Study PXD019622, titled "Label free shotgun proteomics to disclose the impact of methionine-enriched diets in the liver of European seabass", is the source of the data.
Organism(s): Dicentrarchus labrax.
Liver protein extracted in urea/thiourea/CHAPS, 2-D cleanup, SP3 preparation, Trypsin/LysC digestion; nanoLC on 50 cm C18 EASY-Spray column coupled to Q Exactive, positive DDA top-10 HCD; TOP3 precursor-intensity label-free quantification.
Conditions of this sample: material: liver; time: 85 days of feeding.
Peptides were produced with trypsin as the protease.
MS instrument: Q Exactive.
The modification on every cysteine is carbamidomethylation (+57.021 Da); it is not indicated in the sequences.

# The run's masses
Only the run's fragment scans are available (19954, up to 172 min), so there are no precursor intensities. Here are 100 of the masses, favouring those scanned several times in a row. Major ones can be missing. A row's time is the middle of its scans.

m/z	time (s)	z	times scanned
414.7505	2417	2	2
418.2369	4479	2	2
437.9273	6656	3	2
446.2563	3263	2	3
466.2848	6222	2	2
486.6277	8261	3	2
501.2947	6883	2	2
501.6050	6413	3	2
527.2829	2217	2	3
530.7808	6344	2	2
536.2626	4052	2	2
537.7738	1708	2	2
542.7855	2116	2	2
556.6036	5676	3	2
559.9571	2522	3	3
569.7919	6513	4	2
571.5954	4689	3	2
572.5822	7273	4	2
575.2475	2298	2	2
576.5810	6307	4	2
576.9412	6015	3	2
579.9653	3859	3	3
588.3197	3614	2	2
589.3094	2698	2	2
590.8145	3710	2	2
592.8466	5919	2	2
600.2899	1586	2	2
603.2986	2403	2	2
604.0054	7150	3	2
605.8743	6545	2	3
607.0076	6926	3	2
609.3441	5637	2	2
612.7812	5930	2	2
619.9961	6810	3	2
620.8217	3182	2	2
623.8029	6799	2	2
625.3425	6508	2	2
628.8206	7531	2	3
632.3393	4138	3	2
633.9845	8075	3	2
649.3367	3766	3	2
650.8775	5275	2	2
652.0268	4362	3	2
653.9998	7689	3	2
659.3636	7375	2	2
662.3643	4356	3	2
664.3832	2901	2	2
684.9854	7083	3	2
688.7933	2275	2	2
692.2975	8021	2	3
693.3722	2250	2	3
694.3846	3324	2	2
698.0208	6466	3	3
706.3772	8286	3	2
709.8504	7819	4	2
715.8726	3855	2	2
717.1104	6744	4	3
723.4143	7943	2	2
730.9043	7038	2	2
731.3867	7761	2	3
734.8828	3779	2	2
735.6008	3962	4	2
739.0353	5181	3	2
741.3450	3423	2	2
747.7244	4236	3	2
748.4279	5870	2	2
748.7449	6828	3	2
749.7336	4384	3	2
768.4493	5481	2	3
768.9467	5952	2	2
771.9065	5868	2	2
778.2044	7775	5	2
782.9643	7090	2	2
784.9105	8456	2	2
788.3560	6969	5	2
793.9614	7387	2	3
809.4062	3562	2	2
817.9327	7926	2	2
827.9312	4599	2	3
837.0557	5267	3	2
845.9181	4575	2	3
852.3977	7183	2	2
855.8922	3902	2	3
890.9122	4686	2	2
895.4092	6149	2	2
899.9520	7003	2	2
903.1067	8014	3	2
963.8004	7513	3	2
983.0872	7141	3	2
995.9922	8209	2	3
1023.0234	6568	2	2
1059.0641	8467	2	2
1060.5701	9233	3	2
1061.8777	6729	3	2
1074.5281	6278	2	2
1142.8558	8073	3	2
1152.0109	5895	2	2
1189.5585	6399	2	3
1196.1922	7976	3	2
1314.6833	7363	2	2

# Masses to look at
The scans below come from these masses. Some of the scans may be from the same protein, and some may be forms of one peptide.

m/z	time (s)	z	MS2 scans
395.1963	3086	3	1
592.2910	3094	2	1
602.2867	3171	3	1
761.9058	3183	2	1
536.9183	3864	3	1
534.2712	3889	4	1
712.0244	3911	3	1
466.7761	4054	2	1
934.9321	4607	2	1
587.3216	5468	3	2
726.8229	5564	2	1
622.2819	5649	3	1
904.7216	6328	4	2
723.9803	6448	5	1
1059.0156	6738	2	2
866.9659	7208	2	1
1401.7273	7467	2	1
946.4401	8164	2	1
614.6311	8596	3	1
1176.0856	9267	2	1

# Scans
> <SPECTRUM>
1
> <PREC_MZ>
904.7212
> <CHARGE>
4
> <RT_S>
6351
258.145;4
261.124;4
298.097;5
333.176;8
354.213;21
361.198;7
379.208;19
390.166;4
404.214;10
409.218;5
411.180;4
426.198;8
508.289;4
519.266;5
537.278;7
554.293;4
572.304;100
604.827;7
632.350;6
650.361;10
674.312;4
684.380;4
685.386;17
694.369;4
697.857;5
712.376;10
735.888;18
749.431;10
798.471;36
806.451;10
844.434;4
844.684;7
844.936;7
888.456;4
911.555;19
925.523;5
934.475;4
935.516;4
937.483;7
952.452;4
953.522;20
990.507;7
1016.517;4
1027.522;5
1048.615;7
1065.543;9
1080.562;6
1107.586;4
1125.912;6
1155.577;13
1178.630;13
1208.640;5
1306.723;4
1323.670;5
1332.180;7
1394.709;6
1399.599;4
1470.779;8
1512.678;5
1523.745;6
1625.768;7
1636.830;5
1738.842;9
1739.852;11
Best candidate: LQHGTIVGFPGAKPYEGNILEADCHILIPAAGEK 0.99
Ion assignments: y6 572.304; y8 798.471; int PGAK 354.213; b9 953.522; y9 911.555; b3 379.208; y7 685.386; y21²⁺ 1155.577; b12 1178.630; b8 806.451; b6 650.361; b7 749.431; y4 404.214; int PAAGE 426.198; y3 333.176; y26³⁺ 937.483; b3-H2O 361.198; b5 537.278; y11²⁺ 604.827; y10 1048.615; y25²⁺ 1332.180; y32⁴⁺+i 844.684; y32⁴⁺+2i 844.936; b6-H2O 632.350; y14 1523.745; y13 1394.709; y11 1208.640; y15 1636.830; int CH 298.097; y12 1323.670; a9 925.523; b5-H2O 519.266; int HGTI 409.218; y13²⁺ 697.857; b13 1306.723; int PYEGNI 674.312; int CHI 411.180; y19-H2O²⁺ 1016.517; y25³⁺ 888.456; b9-H2O 935.516; y2-H2O 258.145; int PYE 390.166; int PY 261.124; b11 1107.586; y32⁴⁺ 844.434

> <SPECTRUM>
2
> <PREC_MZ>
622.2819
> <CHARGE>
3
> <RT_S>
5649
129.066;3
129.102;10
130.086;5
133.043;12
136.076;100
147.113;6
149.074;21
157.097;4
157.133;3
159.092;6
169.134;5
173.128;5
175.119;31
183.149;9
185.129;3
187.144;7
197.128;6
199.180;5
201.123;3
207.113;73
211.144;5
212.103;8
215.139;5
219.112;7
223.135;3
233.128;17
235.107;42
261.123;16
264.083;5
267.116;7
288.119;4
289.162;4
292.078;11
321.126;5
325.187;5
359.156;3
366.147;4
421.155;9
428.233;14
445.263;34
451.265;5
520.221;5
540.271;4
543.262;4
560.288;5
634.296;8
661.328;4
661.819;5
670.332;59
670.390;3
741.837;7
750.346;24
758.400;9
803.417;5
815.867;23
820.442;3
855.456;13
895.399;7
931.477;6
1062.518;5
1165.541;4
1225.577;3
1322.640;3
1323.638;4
Best candidate: AYMCPYMQFIDGGRR 0.99
Ion assignments: imm Y 136.076; a2 207.113; y11²⁺ 670.332; b2 235.107; y4 445.263; y1 175.119; y12²⁺ 750.346; y13²⁺ 815.867; int PY-CO 233.128; int PY 261.123; y4-NH3 428.233; imm C(cam) 133.043; int MC 292.078; int CPY 421.155; y12-NH3²⁺ 741.837; y8-NH3 931.477; y7-NH3 803.417; y11-NH3²⁺ 661.819; y5 560.288; int MC-CO 264.083; int PYMQ 520.221; y9-NH3 1062.518; y9²⁺ 540.271; y11-H2O²⁺ 661.328; y5-NH3 543.262; b3 366.147; y11-NH3+i 1323.638; y11-NH3 1322.640; y10-NH3 1225.577; y4²⁺ 223.135; y7 820.442

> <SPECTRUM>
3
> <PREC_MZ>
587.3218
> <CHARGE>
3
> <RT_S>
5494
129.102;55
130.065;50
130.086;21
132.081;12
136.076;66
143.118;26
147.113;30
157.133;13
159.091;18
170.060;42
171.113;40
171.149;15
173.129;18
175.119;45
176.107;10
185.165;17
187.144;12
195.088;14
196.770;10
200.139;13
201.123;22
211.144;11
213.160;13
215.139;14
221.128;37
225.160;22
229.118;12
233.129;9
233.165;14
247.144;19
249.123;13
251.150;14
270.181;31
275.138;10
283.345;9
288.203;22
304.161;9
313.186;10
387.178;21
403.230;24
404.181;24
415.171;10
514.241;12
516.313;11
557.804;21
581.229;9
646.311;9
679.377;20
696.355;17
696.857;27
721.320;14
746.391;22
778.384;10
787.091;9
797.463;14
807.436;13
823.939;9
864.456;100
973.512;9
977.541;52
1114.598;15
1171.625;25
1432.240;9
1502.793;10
Best candidate: no reliable match

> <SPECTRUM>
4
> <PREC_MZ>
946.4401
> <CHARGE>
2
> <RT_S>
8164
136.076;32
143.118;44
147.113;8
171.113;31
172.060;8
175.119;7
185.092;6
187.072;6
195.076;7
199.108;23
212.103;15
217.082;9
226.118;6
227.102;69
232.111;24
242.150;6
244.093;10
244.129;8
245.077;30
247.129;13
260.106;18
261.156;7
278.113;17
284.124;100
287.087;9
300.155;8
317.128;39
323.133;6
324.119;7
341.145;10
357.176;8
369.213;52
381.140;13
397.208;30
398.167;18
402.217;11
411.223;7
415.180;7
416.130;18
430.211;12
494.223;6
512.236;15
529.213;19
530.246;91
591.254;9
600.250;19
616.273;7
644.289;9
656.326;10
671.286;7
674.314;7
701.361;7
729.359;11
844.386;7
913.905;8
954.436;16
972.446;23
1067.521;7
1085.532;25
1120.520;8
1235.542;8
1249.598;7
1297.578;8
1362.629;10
Best candidate: CVGIGEIDGAIYNPEGID 0.99
Ion assignments: int PEG 284.124; y5 530.246; b3 317.128; imm Y 136.076; int PEGI 397.208; b11 1085.532; a2 232.111; b10 972.446; b2 260.106; int NPEG 398.167; b10-H2O 954.436; y5-H2O 512.236; y2 247.129; b4 430.211; b7 729.359; a4 402.217; int DGA 244.093; int NPE 341.145; b13 1362.629; y6 644.289; int IGE 300.155; int GIGE 357.176; a7 701.361; b6 616.273; b8 844.386; b11-H2O 1067.521; y4-H2O 415.180; int NPE-H2O 323.133; int GAI 242.150

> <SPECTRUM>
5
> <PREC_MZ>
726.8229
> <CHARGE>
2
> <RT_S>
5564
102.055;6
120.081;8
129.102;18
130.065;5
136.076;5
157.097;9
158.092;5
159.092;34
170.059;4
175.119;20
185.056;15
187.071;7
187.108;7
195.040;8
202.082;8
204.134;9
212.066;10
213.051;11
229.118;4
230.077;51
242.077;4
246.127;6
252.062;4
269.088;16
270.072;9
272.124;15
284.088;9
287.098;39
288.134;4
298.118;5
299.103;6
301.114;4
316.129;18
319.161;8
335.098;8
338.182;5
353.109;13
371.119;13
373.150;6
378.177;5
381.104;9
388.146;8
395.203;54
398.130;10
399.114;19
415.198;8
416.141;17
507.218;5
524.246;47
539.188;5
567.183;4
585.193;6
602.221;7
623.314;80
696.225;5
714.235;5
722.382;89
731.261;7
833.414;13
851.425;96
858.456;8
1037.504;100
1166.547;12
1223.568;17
Best candidate: DNGEWEVVEGYR 0.99
Ion assignments: y8 1037.504; y7 851.425; y6 722.382; y5 623.314; y3 395.203; b2 230.077; y4 524.246; b3 287.098; imm W 159.092; y1 175.119; b4-NH3 399.114; int EW 316.129; y10 1223.568; b4 416.141; b3-H2O 269.088; y7-H2O 833.414; y9 1166.547; b2-NH3 213.051; b2-H2O 212.066; b4-H2O 398.130; b3-NH3 270.072; int WEV 415.198; a4 388.146; a2 202.082; int GE 187.071; b5 602.221; b6 731.261; b5-NH3 585.193; imm E 102.055; int GEW 373.150; b6-NH3 714.235; y4-NH3 507.218; y3-NH3 378.177; y2 338.182; int EW-H2O 298.118; y1-NH3 158.092; imm Y 136.076; int EW-CO 288.134; int NGE 301.114; int EV 229.118

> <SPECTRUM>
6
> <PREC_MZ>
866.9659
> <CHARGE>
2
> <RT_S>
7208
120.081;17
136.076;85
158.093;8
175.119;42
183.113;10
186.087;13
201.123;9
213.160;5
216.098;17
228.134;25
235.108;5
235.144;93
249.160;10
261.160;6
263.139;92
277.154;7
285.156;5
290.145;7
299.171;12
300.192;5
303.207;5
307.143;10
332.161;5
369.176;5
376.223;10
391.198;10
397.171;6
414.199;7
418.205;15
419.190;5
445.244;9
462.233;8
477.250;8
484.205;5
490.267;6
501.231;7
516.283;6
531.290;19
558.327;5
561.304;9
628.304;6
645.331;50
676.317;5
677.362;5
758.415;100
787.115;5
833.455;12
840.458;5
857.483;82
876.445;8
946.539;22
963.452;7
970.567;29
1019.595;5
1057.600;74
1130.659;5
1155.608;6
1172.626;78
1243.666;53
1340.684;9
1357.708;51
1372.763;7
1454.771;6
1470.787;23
Best candidate: VYLNADSLVLNLQDR 0.99
Ion assignments: y6 758.415; a2 235.144; b2 263.139; imm Y 136.076; y7 857.483; y10 1172.626; y9 1057.600; y11 1243.666; y12 1357.708; y5 645.331; y1 175.119; y8 970.567; int LN 228.134; y13 1470.787; y4 531.290; y3 418.205; int NA 186.087; int LNA 299.171; b3 376.223; int YL-CO 249.160; int YLN 391.198; int SL-H2O 183.113; int SL 201.123; b5 561.304; y12-NH3 1340.684; y1-NH3 158.093; int YLNA 462.233; b8 876.445; y2 290.145; int YL 277.154; int LNAD 414.199; y10-NH3 1155.608; y5-NH3 628.304; b4 490.267; int LV 213.160; y7-NH3 840.458; int SLV 300.192
Probable co-eluting peptide: SQFGANAILGVSLAVCK (2+, m/z 867.96): b2 216.098; y2 307.143; y4 477.250; y6 677.362; y8 833.455; y9 946.539; y11 1130.659; y14 1372.763

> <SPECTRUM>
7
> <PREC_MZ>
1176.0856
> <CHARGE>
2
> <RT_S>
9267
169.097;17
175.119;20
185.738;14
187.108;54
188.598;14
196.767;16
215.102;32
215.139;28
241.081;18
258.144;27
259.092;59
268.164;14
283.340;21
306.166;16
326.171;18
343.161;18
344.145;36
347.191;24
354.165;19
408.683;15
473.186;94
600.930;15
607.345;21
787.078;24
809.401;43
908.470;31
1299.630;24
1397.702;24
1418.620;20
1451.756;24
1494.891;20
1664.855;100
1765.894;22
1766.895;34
Best candidate: DVEEITPAVVDQFVSDFLAEK 0.99
Ion assignments: y15 1664.855; b4 473.186; int EE 259.092; a2 187.108; y7 809.401; b3 344.145; y16+i 1766.895; b2 215.102; y8 908.470; int IT 215.139; y2-H2O 258.144; y12 1397.702; y3 347.191; y16 1765.894; y5 607.345; int VDQ 343.161; int EE-H2O 241.081; int PA 169.097; int PAV 268.164

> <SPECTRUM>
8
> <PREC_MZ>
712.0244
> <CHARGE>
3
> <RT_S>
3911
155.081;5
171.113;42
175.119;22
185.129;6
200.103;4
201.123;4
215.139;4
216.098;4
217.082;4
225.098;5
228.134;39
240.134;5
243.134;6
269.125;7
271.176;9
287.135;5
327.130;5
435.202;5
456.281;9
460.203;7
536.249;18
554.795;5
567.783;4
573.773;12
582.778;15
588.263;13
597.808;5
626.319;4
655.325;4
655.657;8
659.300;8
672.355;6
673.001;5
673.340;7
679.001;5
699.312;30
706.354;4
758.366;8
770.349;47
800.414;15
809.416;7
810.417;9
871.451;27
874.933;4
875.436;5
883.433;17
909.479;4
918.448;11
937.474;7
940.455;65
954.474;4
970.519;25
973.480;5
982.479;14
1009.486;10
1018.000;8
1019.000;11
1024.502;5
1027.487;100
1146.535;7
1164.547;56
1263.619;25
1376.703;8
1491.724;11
Best candidate: VAGASEKDIVHSGLAYTMER 0.99
Ion assignments: y9 1027.487; y8 940.455; y10 1164.547; y6 770.349; b2 171.113; b3 228.134; y5 699.312; b9 871.451; y11 1263.619; b10 970.519; y1 175.119; y4 536.249; y7 883.433; y10²⁺ 582.778; y18²⁺ 982.479; y10-H2O²⁺ 573.773; y13 1491.724; y16²⁺ 918.448; y9-H2O 1009.486; y14²⁺ 810.417; int KDIV 456.281; y19²⁺ 1018.000; y12 1376.703; b8 758.366; y18³⁺+i 655.657; int SEKD 460.203; y10-H2O 1146.535; int LA 185.129; y15²⁺+i 875.436; y2-NH3 287.135; y19³⁺ 679.001; y3 435.202; b12²⁺ 597.808; int HS 225.098; y18-H2O²⁺ 973.480; int GAS 216.098; b13²⁺ 626.319; precursor-NH3³⁺ 706.354; y15²⁺ 874.933; int SE 217.082; int AGA 200.103; y18³⁺ 655.325

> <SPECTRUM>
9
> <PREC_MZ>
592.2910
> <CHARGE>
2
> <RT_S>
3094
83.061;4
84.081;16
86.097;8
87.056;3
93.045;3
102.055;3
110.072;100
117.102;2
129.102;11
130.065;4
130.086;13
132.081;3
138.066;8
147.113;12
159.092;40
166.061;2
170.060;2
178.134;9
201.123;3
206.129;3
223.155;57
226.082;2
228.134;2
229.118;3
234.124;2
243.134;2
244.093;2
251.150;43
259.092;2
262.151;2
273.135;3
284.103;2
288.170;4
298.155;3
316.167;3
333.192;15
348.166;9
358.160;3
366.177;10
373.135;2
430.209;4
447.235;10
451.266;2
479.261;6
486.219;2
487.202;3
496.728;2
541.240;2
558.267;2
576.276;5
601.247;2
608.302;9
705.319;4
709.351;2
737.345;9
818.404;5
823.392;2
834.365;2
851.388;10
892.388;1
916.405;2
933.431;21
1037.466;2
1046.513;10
Best candidate: HLDLEENWK 0.99
Ion assignments: imm H 110.072; a2 223.155; b2 251.150; imm W 159.092; y7 933.431; imm K-NH3 84.081; y2 333.192; y1-NH3 130.086; y1 147.113; y1-H2O 129.102; b3 366.177; y3 447.235; b7 851.388; y8 1046.513; b3-H2O 348.166; b6 737.345; b5 608.302; imm L/I 86.097; b4 479.261; y4 576.276; y6 818.404; y3-NH3 430.209; y5 705.319; int DLEE 487.202; y2-NH3 316.167; int LD 229.118; imm E 102.055; int DLE 358.160; int LD-CO 201.123; imm N 87.056; int EE 259.092; y4-H2O 558.267; int EEN 373.135; y7-NH3 916.405; a4 451.266; a7 823.392; int EN 244.093; b8 1037.466; int LE 243.134; int EN-H2O 226.082; a6 709.351; int LEEN 486.219; b7-NH3 834.365

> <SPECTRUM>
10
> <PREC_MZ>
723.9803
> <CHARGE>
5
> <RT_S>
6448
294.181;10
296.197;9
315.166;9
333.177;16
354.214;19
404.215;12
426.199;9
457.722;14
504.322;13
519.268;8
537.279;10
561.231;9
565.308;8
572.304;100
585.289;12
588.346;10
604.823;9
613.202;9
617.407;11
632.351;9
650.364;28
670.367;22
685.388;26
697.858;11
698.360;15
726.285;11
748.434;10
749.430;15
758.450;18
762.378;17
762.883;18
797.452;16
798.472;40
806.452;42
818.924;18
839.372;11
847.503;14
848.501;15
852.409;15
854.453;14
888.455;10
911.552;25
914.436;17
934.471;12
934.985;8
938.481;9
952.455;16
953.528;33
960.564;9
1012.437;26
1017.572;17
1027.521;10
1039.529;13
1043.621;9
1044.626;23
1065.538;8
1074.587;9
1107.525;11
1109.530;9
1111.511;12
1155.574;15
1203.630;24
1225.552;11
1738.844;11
Same neutral mass as scan 1, in a different charge state, but 2 min later. Shared peaks include that scan's y6, y7, y8, y9, y11²⁺, y13²⁺, y21²⁺ and y25³⁺.
Best candidate: LQHGTIVGFPGAKPYEGNILEADCHILIPAAGEK 0.90
Ion assignments: y6 572.304; b8 806.452; y8 798.472; b9 953.528; b6 650.364; y7 685.388; y9 911.552; int PGAK 354.214; y14²⁺+i 762.883; y15²⁺ 818.924; y14²⁺ 762.378; y3 333.177; y21²⁺ 1155.574; y13²⁺+i 698.360; b7 749.430; y4 404.215; y13²⁺ 697.858; b5 537.279; y25³⁺ 888.455; int PAAGE 426.199; y11²⁺ 604.823; int PYEGN 561.231; b6-H2O 632.351; y3-H2O 315.166; b5-H2O 519.268

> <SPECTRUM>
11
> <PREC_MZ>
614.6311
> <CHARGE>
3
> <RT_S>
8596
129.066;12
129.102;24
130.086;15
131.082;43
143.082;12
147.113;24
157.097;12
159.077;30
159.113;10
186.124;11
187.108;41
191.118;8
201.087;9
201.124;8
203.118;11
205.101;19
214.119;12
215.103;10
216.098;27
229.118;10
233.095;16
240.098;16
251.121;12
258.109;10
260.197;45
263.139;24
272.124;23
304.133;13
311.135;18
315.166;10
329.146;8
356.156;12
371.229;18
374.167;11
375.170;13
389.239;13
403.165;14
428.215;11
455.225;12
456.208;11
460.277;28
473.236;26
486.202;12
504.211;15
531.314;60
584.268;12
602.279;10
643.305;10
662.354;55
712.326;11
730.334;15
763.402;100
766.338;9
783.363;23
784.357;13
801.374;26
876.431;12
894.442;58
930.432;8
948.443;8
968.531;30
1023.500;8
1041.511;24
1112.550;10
Best candidate: SATNVEQAFMTMAAEIK 0.99
Ion assignments: y7 763.402; y5 531.314; y8 894.442; y6 662.354; y2 260.197; a2 131.082; b2 159.077; y4 460.277; int TN 216.098; b5 473.236; b8 801.374; y1 147.113; y9 1041.511; y1-H2O 129.102; b8-H2O 783.363; int AAE 272.124; int MT-CO 205.101; y3-H2O 371.229; int EQA-H2O 311.135; int MT 233.095; int EQ-H2O 240.098; b7 730.334; y1-NH3 130.086; int MAAE 403.165; y3 389.239; int TMA 304.133; int TMAA 375.170; int NV 214.119; b6-H2O 584.268; int AA 143.082; y8-H2O 876.431; b4-H2O 356.156; b5-H2O 455.225; b5-NH3 456.208; int NV-CO 186.124; int VEQA 428.215; b7-H2O 712.326; b4 374.167; int VE 229.118; b6 602.279; int TNV 315.166; y10 1112.550; int EQ 258.109; int AE 201.087; int EQA 329.146; y9-H2O 1023.500; int VE-CO 201.124; b9 948.443; b9-H2O 930.432

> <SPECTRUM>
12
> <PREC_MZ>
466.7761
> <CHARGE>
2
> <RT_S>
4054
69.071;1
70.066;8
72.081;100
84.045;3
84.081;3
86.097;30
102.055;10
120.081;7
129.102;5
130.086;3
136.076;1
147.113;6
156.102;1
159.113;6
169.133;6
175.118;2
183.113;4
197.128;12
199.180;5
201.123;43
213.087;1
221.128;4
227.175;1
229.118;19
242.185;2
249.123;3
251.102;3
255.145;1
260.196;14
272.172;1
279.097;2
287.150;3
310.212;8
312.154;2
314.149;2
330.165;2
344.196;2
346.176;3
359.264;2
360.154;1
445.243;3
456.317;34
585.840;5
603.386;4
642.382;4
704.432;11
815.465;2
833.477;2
Best candidate: VETFPVLK 0.99
Ion assignments: imm V 72.081; a2 201.123; y4 456.317; imm L/I 86.097; b2 229.118; y2 260.196; int PV 197.128; y6 704.432; imm E 102.055; int PVL 310.212; imm P 70.066; imm F 120.081; int PV-CO 169.133; y1 147.113; y1-H2O 129.102; y5 603.386; int TF-CO 221.128; int TFP 346.176; int TF 249.123; imm K-NH3 84.081; imm E-H2O 84.045; y1-NH3 130.086; int TFPV 445.243; y7 833.477; b3-H2O 312.154; y3 359.264; y7-H2O 815.465; int FPV 344.196; b3 330.165; y2-H2O 242.185

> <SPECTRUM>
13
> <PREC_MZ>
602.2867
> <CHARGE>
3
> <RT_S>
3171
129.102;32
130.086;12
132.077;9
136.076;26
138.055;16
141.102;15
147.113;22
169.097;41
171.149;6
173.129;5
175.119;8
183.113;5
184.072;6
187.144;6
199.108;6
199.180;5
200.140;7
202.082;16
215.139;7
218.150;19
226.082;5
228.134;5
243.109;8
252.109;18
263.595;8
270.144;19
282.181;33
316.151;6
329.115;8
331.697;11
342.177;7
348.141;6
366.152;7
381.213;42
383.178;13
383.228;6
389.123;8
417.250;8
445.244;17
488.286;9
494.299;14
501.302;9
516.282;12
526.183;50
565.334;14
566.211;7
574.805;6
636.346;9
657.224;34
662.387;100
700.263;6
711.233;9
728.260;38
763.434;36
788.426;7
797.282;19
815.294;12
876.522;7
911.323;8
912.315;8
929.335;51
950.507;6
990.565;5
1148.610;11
Best candidate: HNNCMASNLTPAIYAK 0.99
Ion assignments: y6 662.387; b8 929.335; b4 526.183; y3 381.213; int PA 169.097; b6 728.260; y7 763.434; b5 657.224; int PAI 282.181; y1-H2O 129.102; imm Y 136.076; y1 147.113; y2 218.150; b7-H2O 797.282; int TPA 270.144; b2 252.109; int PAIY 445.244; int SN 202.082; int PA-CO 141.102; y4 494.299; y5 565.334; b7 815.294; int PAIYA 516.282; y1-NH3 130.086; y6²⁺ 331.697; b6-NH3 711.233; int NNC 389.123; b5²⁺ 329.115; b4²⁺ 263.595; b8-H2O 911.323; b8-NH3 912.315; int LT 215.139; y8 876.522; b3 366.152; y2-H2O 200.140; int TP 199.108; a6 700.263; int LTPA 383.228; b3-H2O 348.141; int SN-H2O 184.072; int LT-CO 187.144; y9 990.565; int NL 228.134

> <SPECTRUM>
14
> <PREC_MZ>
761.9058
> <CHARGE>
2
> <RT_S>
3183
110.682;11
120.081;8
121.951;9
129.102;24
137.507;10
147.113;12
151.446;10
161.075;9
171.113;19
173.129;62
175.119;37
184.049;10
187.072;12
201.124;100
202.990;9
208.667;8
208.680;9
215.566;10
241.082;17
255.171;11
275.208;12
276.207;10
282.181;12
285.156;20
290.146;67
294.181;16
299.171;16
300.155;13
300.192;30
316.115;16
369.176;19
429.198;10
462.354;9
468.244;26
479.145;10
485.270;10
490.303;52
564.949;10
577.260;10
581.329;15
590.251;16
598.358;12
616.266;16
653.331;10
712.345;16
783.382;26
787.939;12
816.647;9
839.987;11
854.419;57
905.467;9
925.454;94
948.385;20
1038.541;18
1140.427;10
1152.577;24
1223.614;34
Best candidate: SLVANLAAANCYKK 0.99
Ion assignments: b2 201.124; y8 925.454; a2 173.129; y7 854.419; y11 1223.614; b3 300.192; y6 783.382; b5-NH3 468.244; y1-H2O 129.102; y10 1152.577; int VAN 285.156; int VA 171.113; y9 1038.541; y5 712.345; int ANL 299.171; b6-NH3 581.329; y2 275.208; y1 147.113; b6 598.358; b3-H2O 282.181; b5 485.270; y12-NH3²⁺ 653.331

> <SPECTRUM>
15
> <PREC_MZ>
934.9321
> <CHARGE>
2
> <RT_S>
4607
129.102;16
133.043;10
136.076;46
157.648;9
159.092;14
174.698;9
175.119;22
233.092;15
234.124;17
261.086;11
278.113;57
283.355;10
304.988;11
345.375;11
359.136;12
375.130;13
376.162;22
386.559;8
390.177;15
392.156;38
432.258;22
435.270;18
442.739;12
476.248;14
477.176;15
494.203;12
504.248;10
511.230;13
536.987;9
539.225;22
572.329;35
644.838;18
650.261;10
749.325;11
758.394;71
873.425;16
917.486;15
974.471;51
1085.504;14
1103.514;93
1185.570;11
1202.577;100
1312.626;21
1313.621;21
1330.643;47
Best candidate: YNNFQVETDGEHFLR 0.99
Ion assignments: y10 1202.577; y9 1103.514; y6 758.394; b2 278.113; y8 974.471; y11 1330.643; imm Y 136.076; b3 392.156; y4 572.329; y1 175.119; int NNF 376.162; b4 539.225; y11-NH3 1313.621; y11-H2O 1312.626; y3 435.270; y7 873.425; int NFQ 390.177; y9-H2O 1085.504; a4 511.230; b3-NH3 375.130; b6-NH3 749.325; b2-NH3 261.086; b5-NH3 650.261; int FQVE 504.248

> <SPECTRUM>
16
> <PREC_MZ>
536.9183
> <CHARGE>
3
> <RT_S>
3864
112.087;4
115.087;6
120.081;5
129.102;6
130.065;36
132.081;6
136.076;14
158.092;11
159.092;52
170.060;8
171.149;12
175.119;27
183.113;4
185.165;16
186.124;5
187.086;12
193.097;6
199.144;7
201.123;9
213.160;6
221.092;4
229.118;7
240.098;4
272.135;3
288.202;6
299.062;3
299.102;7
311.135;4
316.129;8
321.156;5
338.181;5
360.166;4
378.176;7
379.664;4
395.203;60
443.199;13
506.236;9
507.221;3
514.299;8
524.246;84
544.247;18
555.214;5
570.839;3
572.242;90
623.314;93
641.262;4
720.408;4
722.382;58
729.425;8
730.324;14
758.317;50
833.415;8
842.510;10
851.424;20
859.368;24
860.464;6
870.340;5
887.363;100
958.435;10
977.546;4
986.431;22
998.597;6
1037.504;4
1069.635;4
Relative to scan 5, the neutral mass is about 156.10 Da heavier. Shared peaks include that scan's y1, y2, y3, y4, y5, y6, y7 and y8. Shifted by that mass: scan 5's b3 to 443.199 (b4 here), b4 to 572.242 (b5 here), b5 to 758.317 (b6 here), b6 to 887.363 (b7 here).
Best candidate: RDNGEWEVVEGYR 0.99
Ion assignments: b7 887.363; y5 623.314; b5 572.242; y4 524.246; y3 395.203; y6 722.382; imm W 159.092; b6 758.317; y1 175.119; a7 859.368; b8 986.431; y7 851.424; a5 544.247; a6 730.324; imm Y 136.076; b4 443.199; int VV-CO 171.149; y1-NH3 158.092; a8 958.435; int EV-CO 201.123; y4-H2O 506.236; y7-H2O 833.415; int EW 316.129; int VV 199.144; y3-NH3 378.176; int EV 229.118; int GY-CO 193.097; y2-NH3 321.156; b7-NH3 870.340; y2 338.181; b5-NH3 555.214; b6²⁺ 379.664; int GY 221.092; imm R-NH3 112.087; y8 1037.504; y4-NH3 507.221; b2 272.135

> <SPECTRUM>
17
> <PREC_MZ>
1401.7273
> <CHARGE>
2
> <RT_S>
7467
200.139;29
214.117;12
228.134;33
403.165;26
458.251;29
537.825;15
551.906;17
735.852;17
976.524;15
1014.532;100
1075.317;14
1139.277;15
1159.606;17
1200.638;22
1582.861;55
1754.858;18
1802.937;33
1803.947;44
Best candidate: NIASVCLEIGYPTLASVPHSVINGYK 0.60
Ion assignments: y9 1014.532; y15 1582.861; y17+i 1803.947; b2 228.134; y17 1802.937; a2 200.139; int CLE 403.165; y11 1200.638; y21²⁺ 1159.606

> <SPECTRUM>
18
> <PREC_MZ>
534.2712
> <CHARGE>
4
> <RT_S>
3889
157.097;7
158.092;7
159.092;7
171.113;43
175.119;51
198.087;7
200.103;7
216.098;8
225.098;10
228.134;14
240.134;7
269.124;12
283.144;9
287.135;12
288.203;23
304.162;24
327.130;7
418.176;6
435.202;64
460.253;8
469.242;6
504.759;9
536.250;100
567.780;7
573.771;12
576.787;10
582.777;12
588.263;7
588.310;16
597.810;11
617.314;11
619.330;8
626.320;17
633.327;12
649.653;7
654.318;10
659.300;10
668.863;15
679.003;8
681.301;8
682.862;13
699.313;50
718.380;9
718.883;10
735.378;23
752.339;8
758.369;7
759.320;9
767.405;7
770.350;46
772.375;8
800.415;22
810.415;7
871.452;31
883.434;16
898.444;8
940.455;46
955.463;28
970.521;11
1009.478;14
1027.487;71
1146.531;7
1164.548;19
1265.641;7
The same neutral mass as scan 8, in a different charge state and at about the same time. The peaks in common include scan 8's y6, y7, y8, y9, y10, y10²⁺, y14²⁺ and y19³⁺.
Best candidate: VAGASEKDIVHSGLAYTMER 0.99
Ion assignments: y4 536.250; y9 1027.487; y3 435.202; y1 175.119; y5 699.313; y8 940.455; y6 770.350; b2 171.113; b9 871.452; y2 304.162; y10 1164.548; b13²⁺ 626.320; y7 883.434; y9-H2O 1009.478; b3 228.134; b14²⁺ 682.862; y2-NH3 287.135; y10-H2O²⁺ 573.771; y10²⁺ 582.777; b10 970.521; b13-H2O²⁺ 617.314; b12²⁺ 597.810; int HS 225.098; b15²⁺+i 718.883; b15²⁺ 718.380; y19³⁺ 679.003; int GAS 216.098; y5-H2O 681.301; y6-H2O 752.339; y1-NH3 158.092; int AGA 200.103; b8 758.369; int GAS-H2O 198.087; y14²⁺ 810.415; y10-H2O 1146.531; y3-NH3 418.176

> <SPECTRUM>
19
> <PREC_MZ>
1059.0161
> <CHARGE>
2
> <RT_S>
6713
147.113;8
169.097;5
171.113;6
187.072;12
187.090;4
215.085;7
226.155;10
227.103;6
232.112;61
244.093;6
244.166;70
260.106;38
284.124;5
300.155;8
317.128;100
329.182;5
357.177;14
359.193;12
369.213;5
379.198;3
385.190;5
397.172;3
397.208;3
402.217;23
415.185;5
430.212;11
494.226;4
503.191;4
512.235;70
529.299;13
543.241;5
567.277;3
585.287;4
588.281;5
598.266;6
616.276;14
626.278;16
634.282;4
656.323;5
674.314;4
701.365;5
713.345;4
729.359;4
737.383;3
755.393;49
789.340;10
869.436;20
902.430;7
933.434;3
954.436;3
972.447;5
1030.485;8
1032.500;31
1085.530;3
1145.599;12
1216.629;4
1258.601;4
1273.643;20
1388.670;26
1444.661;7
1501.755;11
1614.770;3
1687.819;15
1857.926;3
Relative to scan 4, this peptide measures about 225.15 Da heavier. Shared peaks include that scan's b2, b3, b4, b6, b7, b10 and b11. Moved by the same mass: scan 4's y5 to 755.393 (y7 here), y6 to 869.436 (y8 here).
Best candidate: CVGIGEIDGAIYNPEGIDPK 0.99
Ion assignments: b3 317.128; int PEGID 512.235; y2 244.166; a2 232.112; y7 755.393; b2 260.106; y9 1032.500; y13 1388.670; a4 402.217; y8 869.436; y12 1273.643; y16 1687.819; int GIGE 357.177; b6 616.276; y5 529.299; int GE 187.072; y3 359.193; b4 430.212; y14 1501.755; y2-H2O 226.155; int IGE 300.155; y1 147.113; b6-H2O 598.266; int DGA 244.093; int PE 227.103; int GI 171.113; a6 588.281; a7 701.365; int PEG 284.124; b10 972.447; int GEID 415.185; b7 729.359; y11 1216.629; b10-H2O 954.436; y18 1857.926; int PEGI 397.208; b11 1085.530; y7-H2O 737.383

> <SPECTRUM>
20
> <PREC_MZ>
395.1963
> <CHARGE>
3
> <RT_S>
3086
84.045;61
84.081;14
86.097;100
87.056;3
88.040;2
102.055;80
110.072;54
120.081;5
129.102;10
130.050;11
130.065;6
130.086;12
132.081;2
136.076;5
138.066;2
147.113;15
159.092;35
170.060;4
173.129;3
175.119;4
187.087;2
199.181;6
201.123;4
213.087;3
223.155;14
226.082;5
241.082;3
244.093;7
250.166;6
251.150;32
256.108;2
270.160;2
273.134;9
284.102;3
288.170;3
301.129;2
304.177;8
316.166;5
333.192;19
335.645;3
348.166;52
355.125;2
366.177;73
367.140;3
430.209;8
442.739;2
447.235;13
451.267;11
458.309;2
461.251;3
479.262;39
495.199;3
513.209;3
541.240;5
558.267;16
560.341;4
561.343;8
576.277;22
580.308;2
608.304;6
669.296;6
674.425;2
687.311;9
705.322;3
The same neutral mass as scan 9, in a different charge state and at about the same time. Shared peaks include scan 9's b3, b4, b5, y1, y2, y3, y4 and y5.
Best candidate: HLDLEENWK 0.99
Ion assignments: imm L/I 86.097; imm E 102.055; b3 366.177; imm E-H2O 84.045; imm H 110.072; b3-H2O 348.166; b4 479.262; imm W 159.092; b2 251.150; y4 576.277; y2 333.192; y4-H2O 558.267; y1 147.113; a2 223.155; imm K-NH3 84.081; y3 447.235; y1-NH3 130.086; a4 451.267; y1-H2O 129.102; y5-H2O 687.311; int NW-CO 273.134; y3-NH3 430.209; int EN 244.093; b5 608.304; int EN-H2O 226.082; y2-NH3 316.166; y5 705.322; imm N 87.056; b4-H2O 461.251; imm D 88.040; a5 580.308; int NW 301.129

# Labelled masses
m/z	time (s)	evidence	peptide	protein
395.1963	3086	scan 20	HLDLEENWK	Adenosine kinase (A0A8C4DC40)
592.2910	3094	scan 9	HLDLEENWK	Adenosine kinase (A0A8C4DC40)
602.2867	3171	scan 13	HNNCMASNLTPAIYAK	ckmt1
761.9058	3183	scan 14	SLVANLAAANCYKK	Adenosine kinase (A0A8C4DC40)
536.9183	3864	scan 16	RDNGEWEVVEGYR	glud1b
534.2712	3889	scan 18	VAGASEKDIVHSGLAYTMER	glud1b
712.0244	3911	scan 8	VAGASEKDIVHSGLAYTMER	glud1b
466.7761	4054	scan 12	VETFPVLK	Adenosine kinase (A0A8C4DC40)
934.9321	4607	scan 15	YNNFQVETDGEHFLR	sec24d
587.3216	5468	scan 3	unlabelled	-
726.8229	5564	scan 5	DNGEWEVVEGYR	glud1b
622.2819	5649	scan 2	AYMCPYMQFIDGGRR	sec24d
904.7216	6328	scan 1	LQHGTIVGFPGAKPYEGNILEADCHILIPAAGEK	glud1b
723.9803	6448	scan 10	LQHGTIVGFPGAKPYEGNILEADCHILIPAAGEK	glud1b
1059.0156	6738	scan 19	CVGIGEIDGAIYNPEGIDPK	glud1b
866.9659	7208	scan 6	VYLNADSLVLNLQDR	Prohibitin (A0A8C4DYI6)
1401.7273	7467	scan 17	NIASVCLEIGYPTLASVPHSVINGYK (uncertain)	60S acidic ribosomal protein P0 (A0A8C4DFZ8), if the peptide is right
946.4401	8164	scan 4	CVGIGEIDGAIYNPEGID	glud1b
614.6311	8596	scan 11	SATNVEQAFMTMAAEIK	rab1aa
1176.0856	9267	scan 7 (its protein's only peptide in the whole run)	DVEEITPAVVDQFVSDFLAEK	Nucleoredoxin (A0A8C4I9E2) (rests on one peptide)

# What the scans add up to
- Scans 1, 4, 5, 8, 10, 16, 18 and 19: 6 peptides of glutamate dehydrogenase [NAD(P)(+)] (glud1b, A0A8C4IDJ8). These scans cover residues 108-120, 311-330, 337-370 and 481-500 of its 542 residues.
- Scans 2 and 15: 2 peptides of SEC24 homolog D, COPII coat complex component (sec24d, A0A8C4I6M0). These scans cover residues 400-414 and 693-707 of its 1064 residues.
- Scans 9, 12, 14 and 20: 3 peptides of Adenosine kinase (A0A8C4DC40). These scans cover residues 170-183, 186-194 and 316-323 of its 382 residues.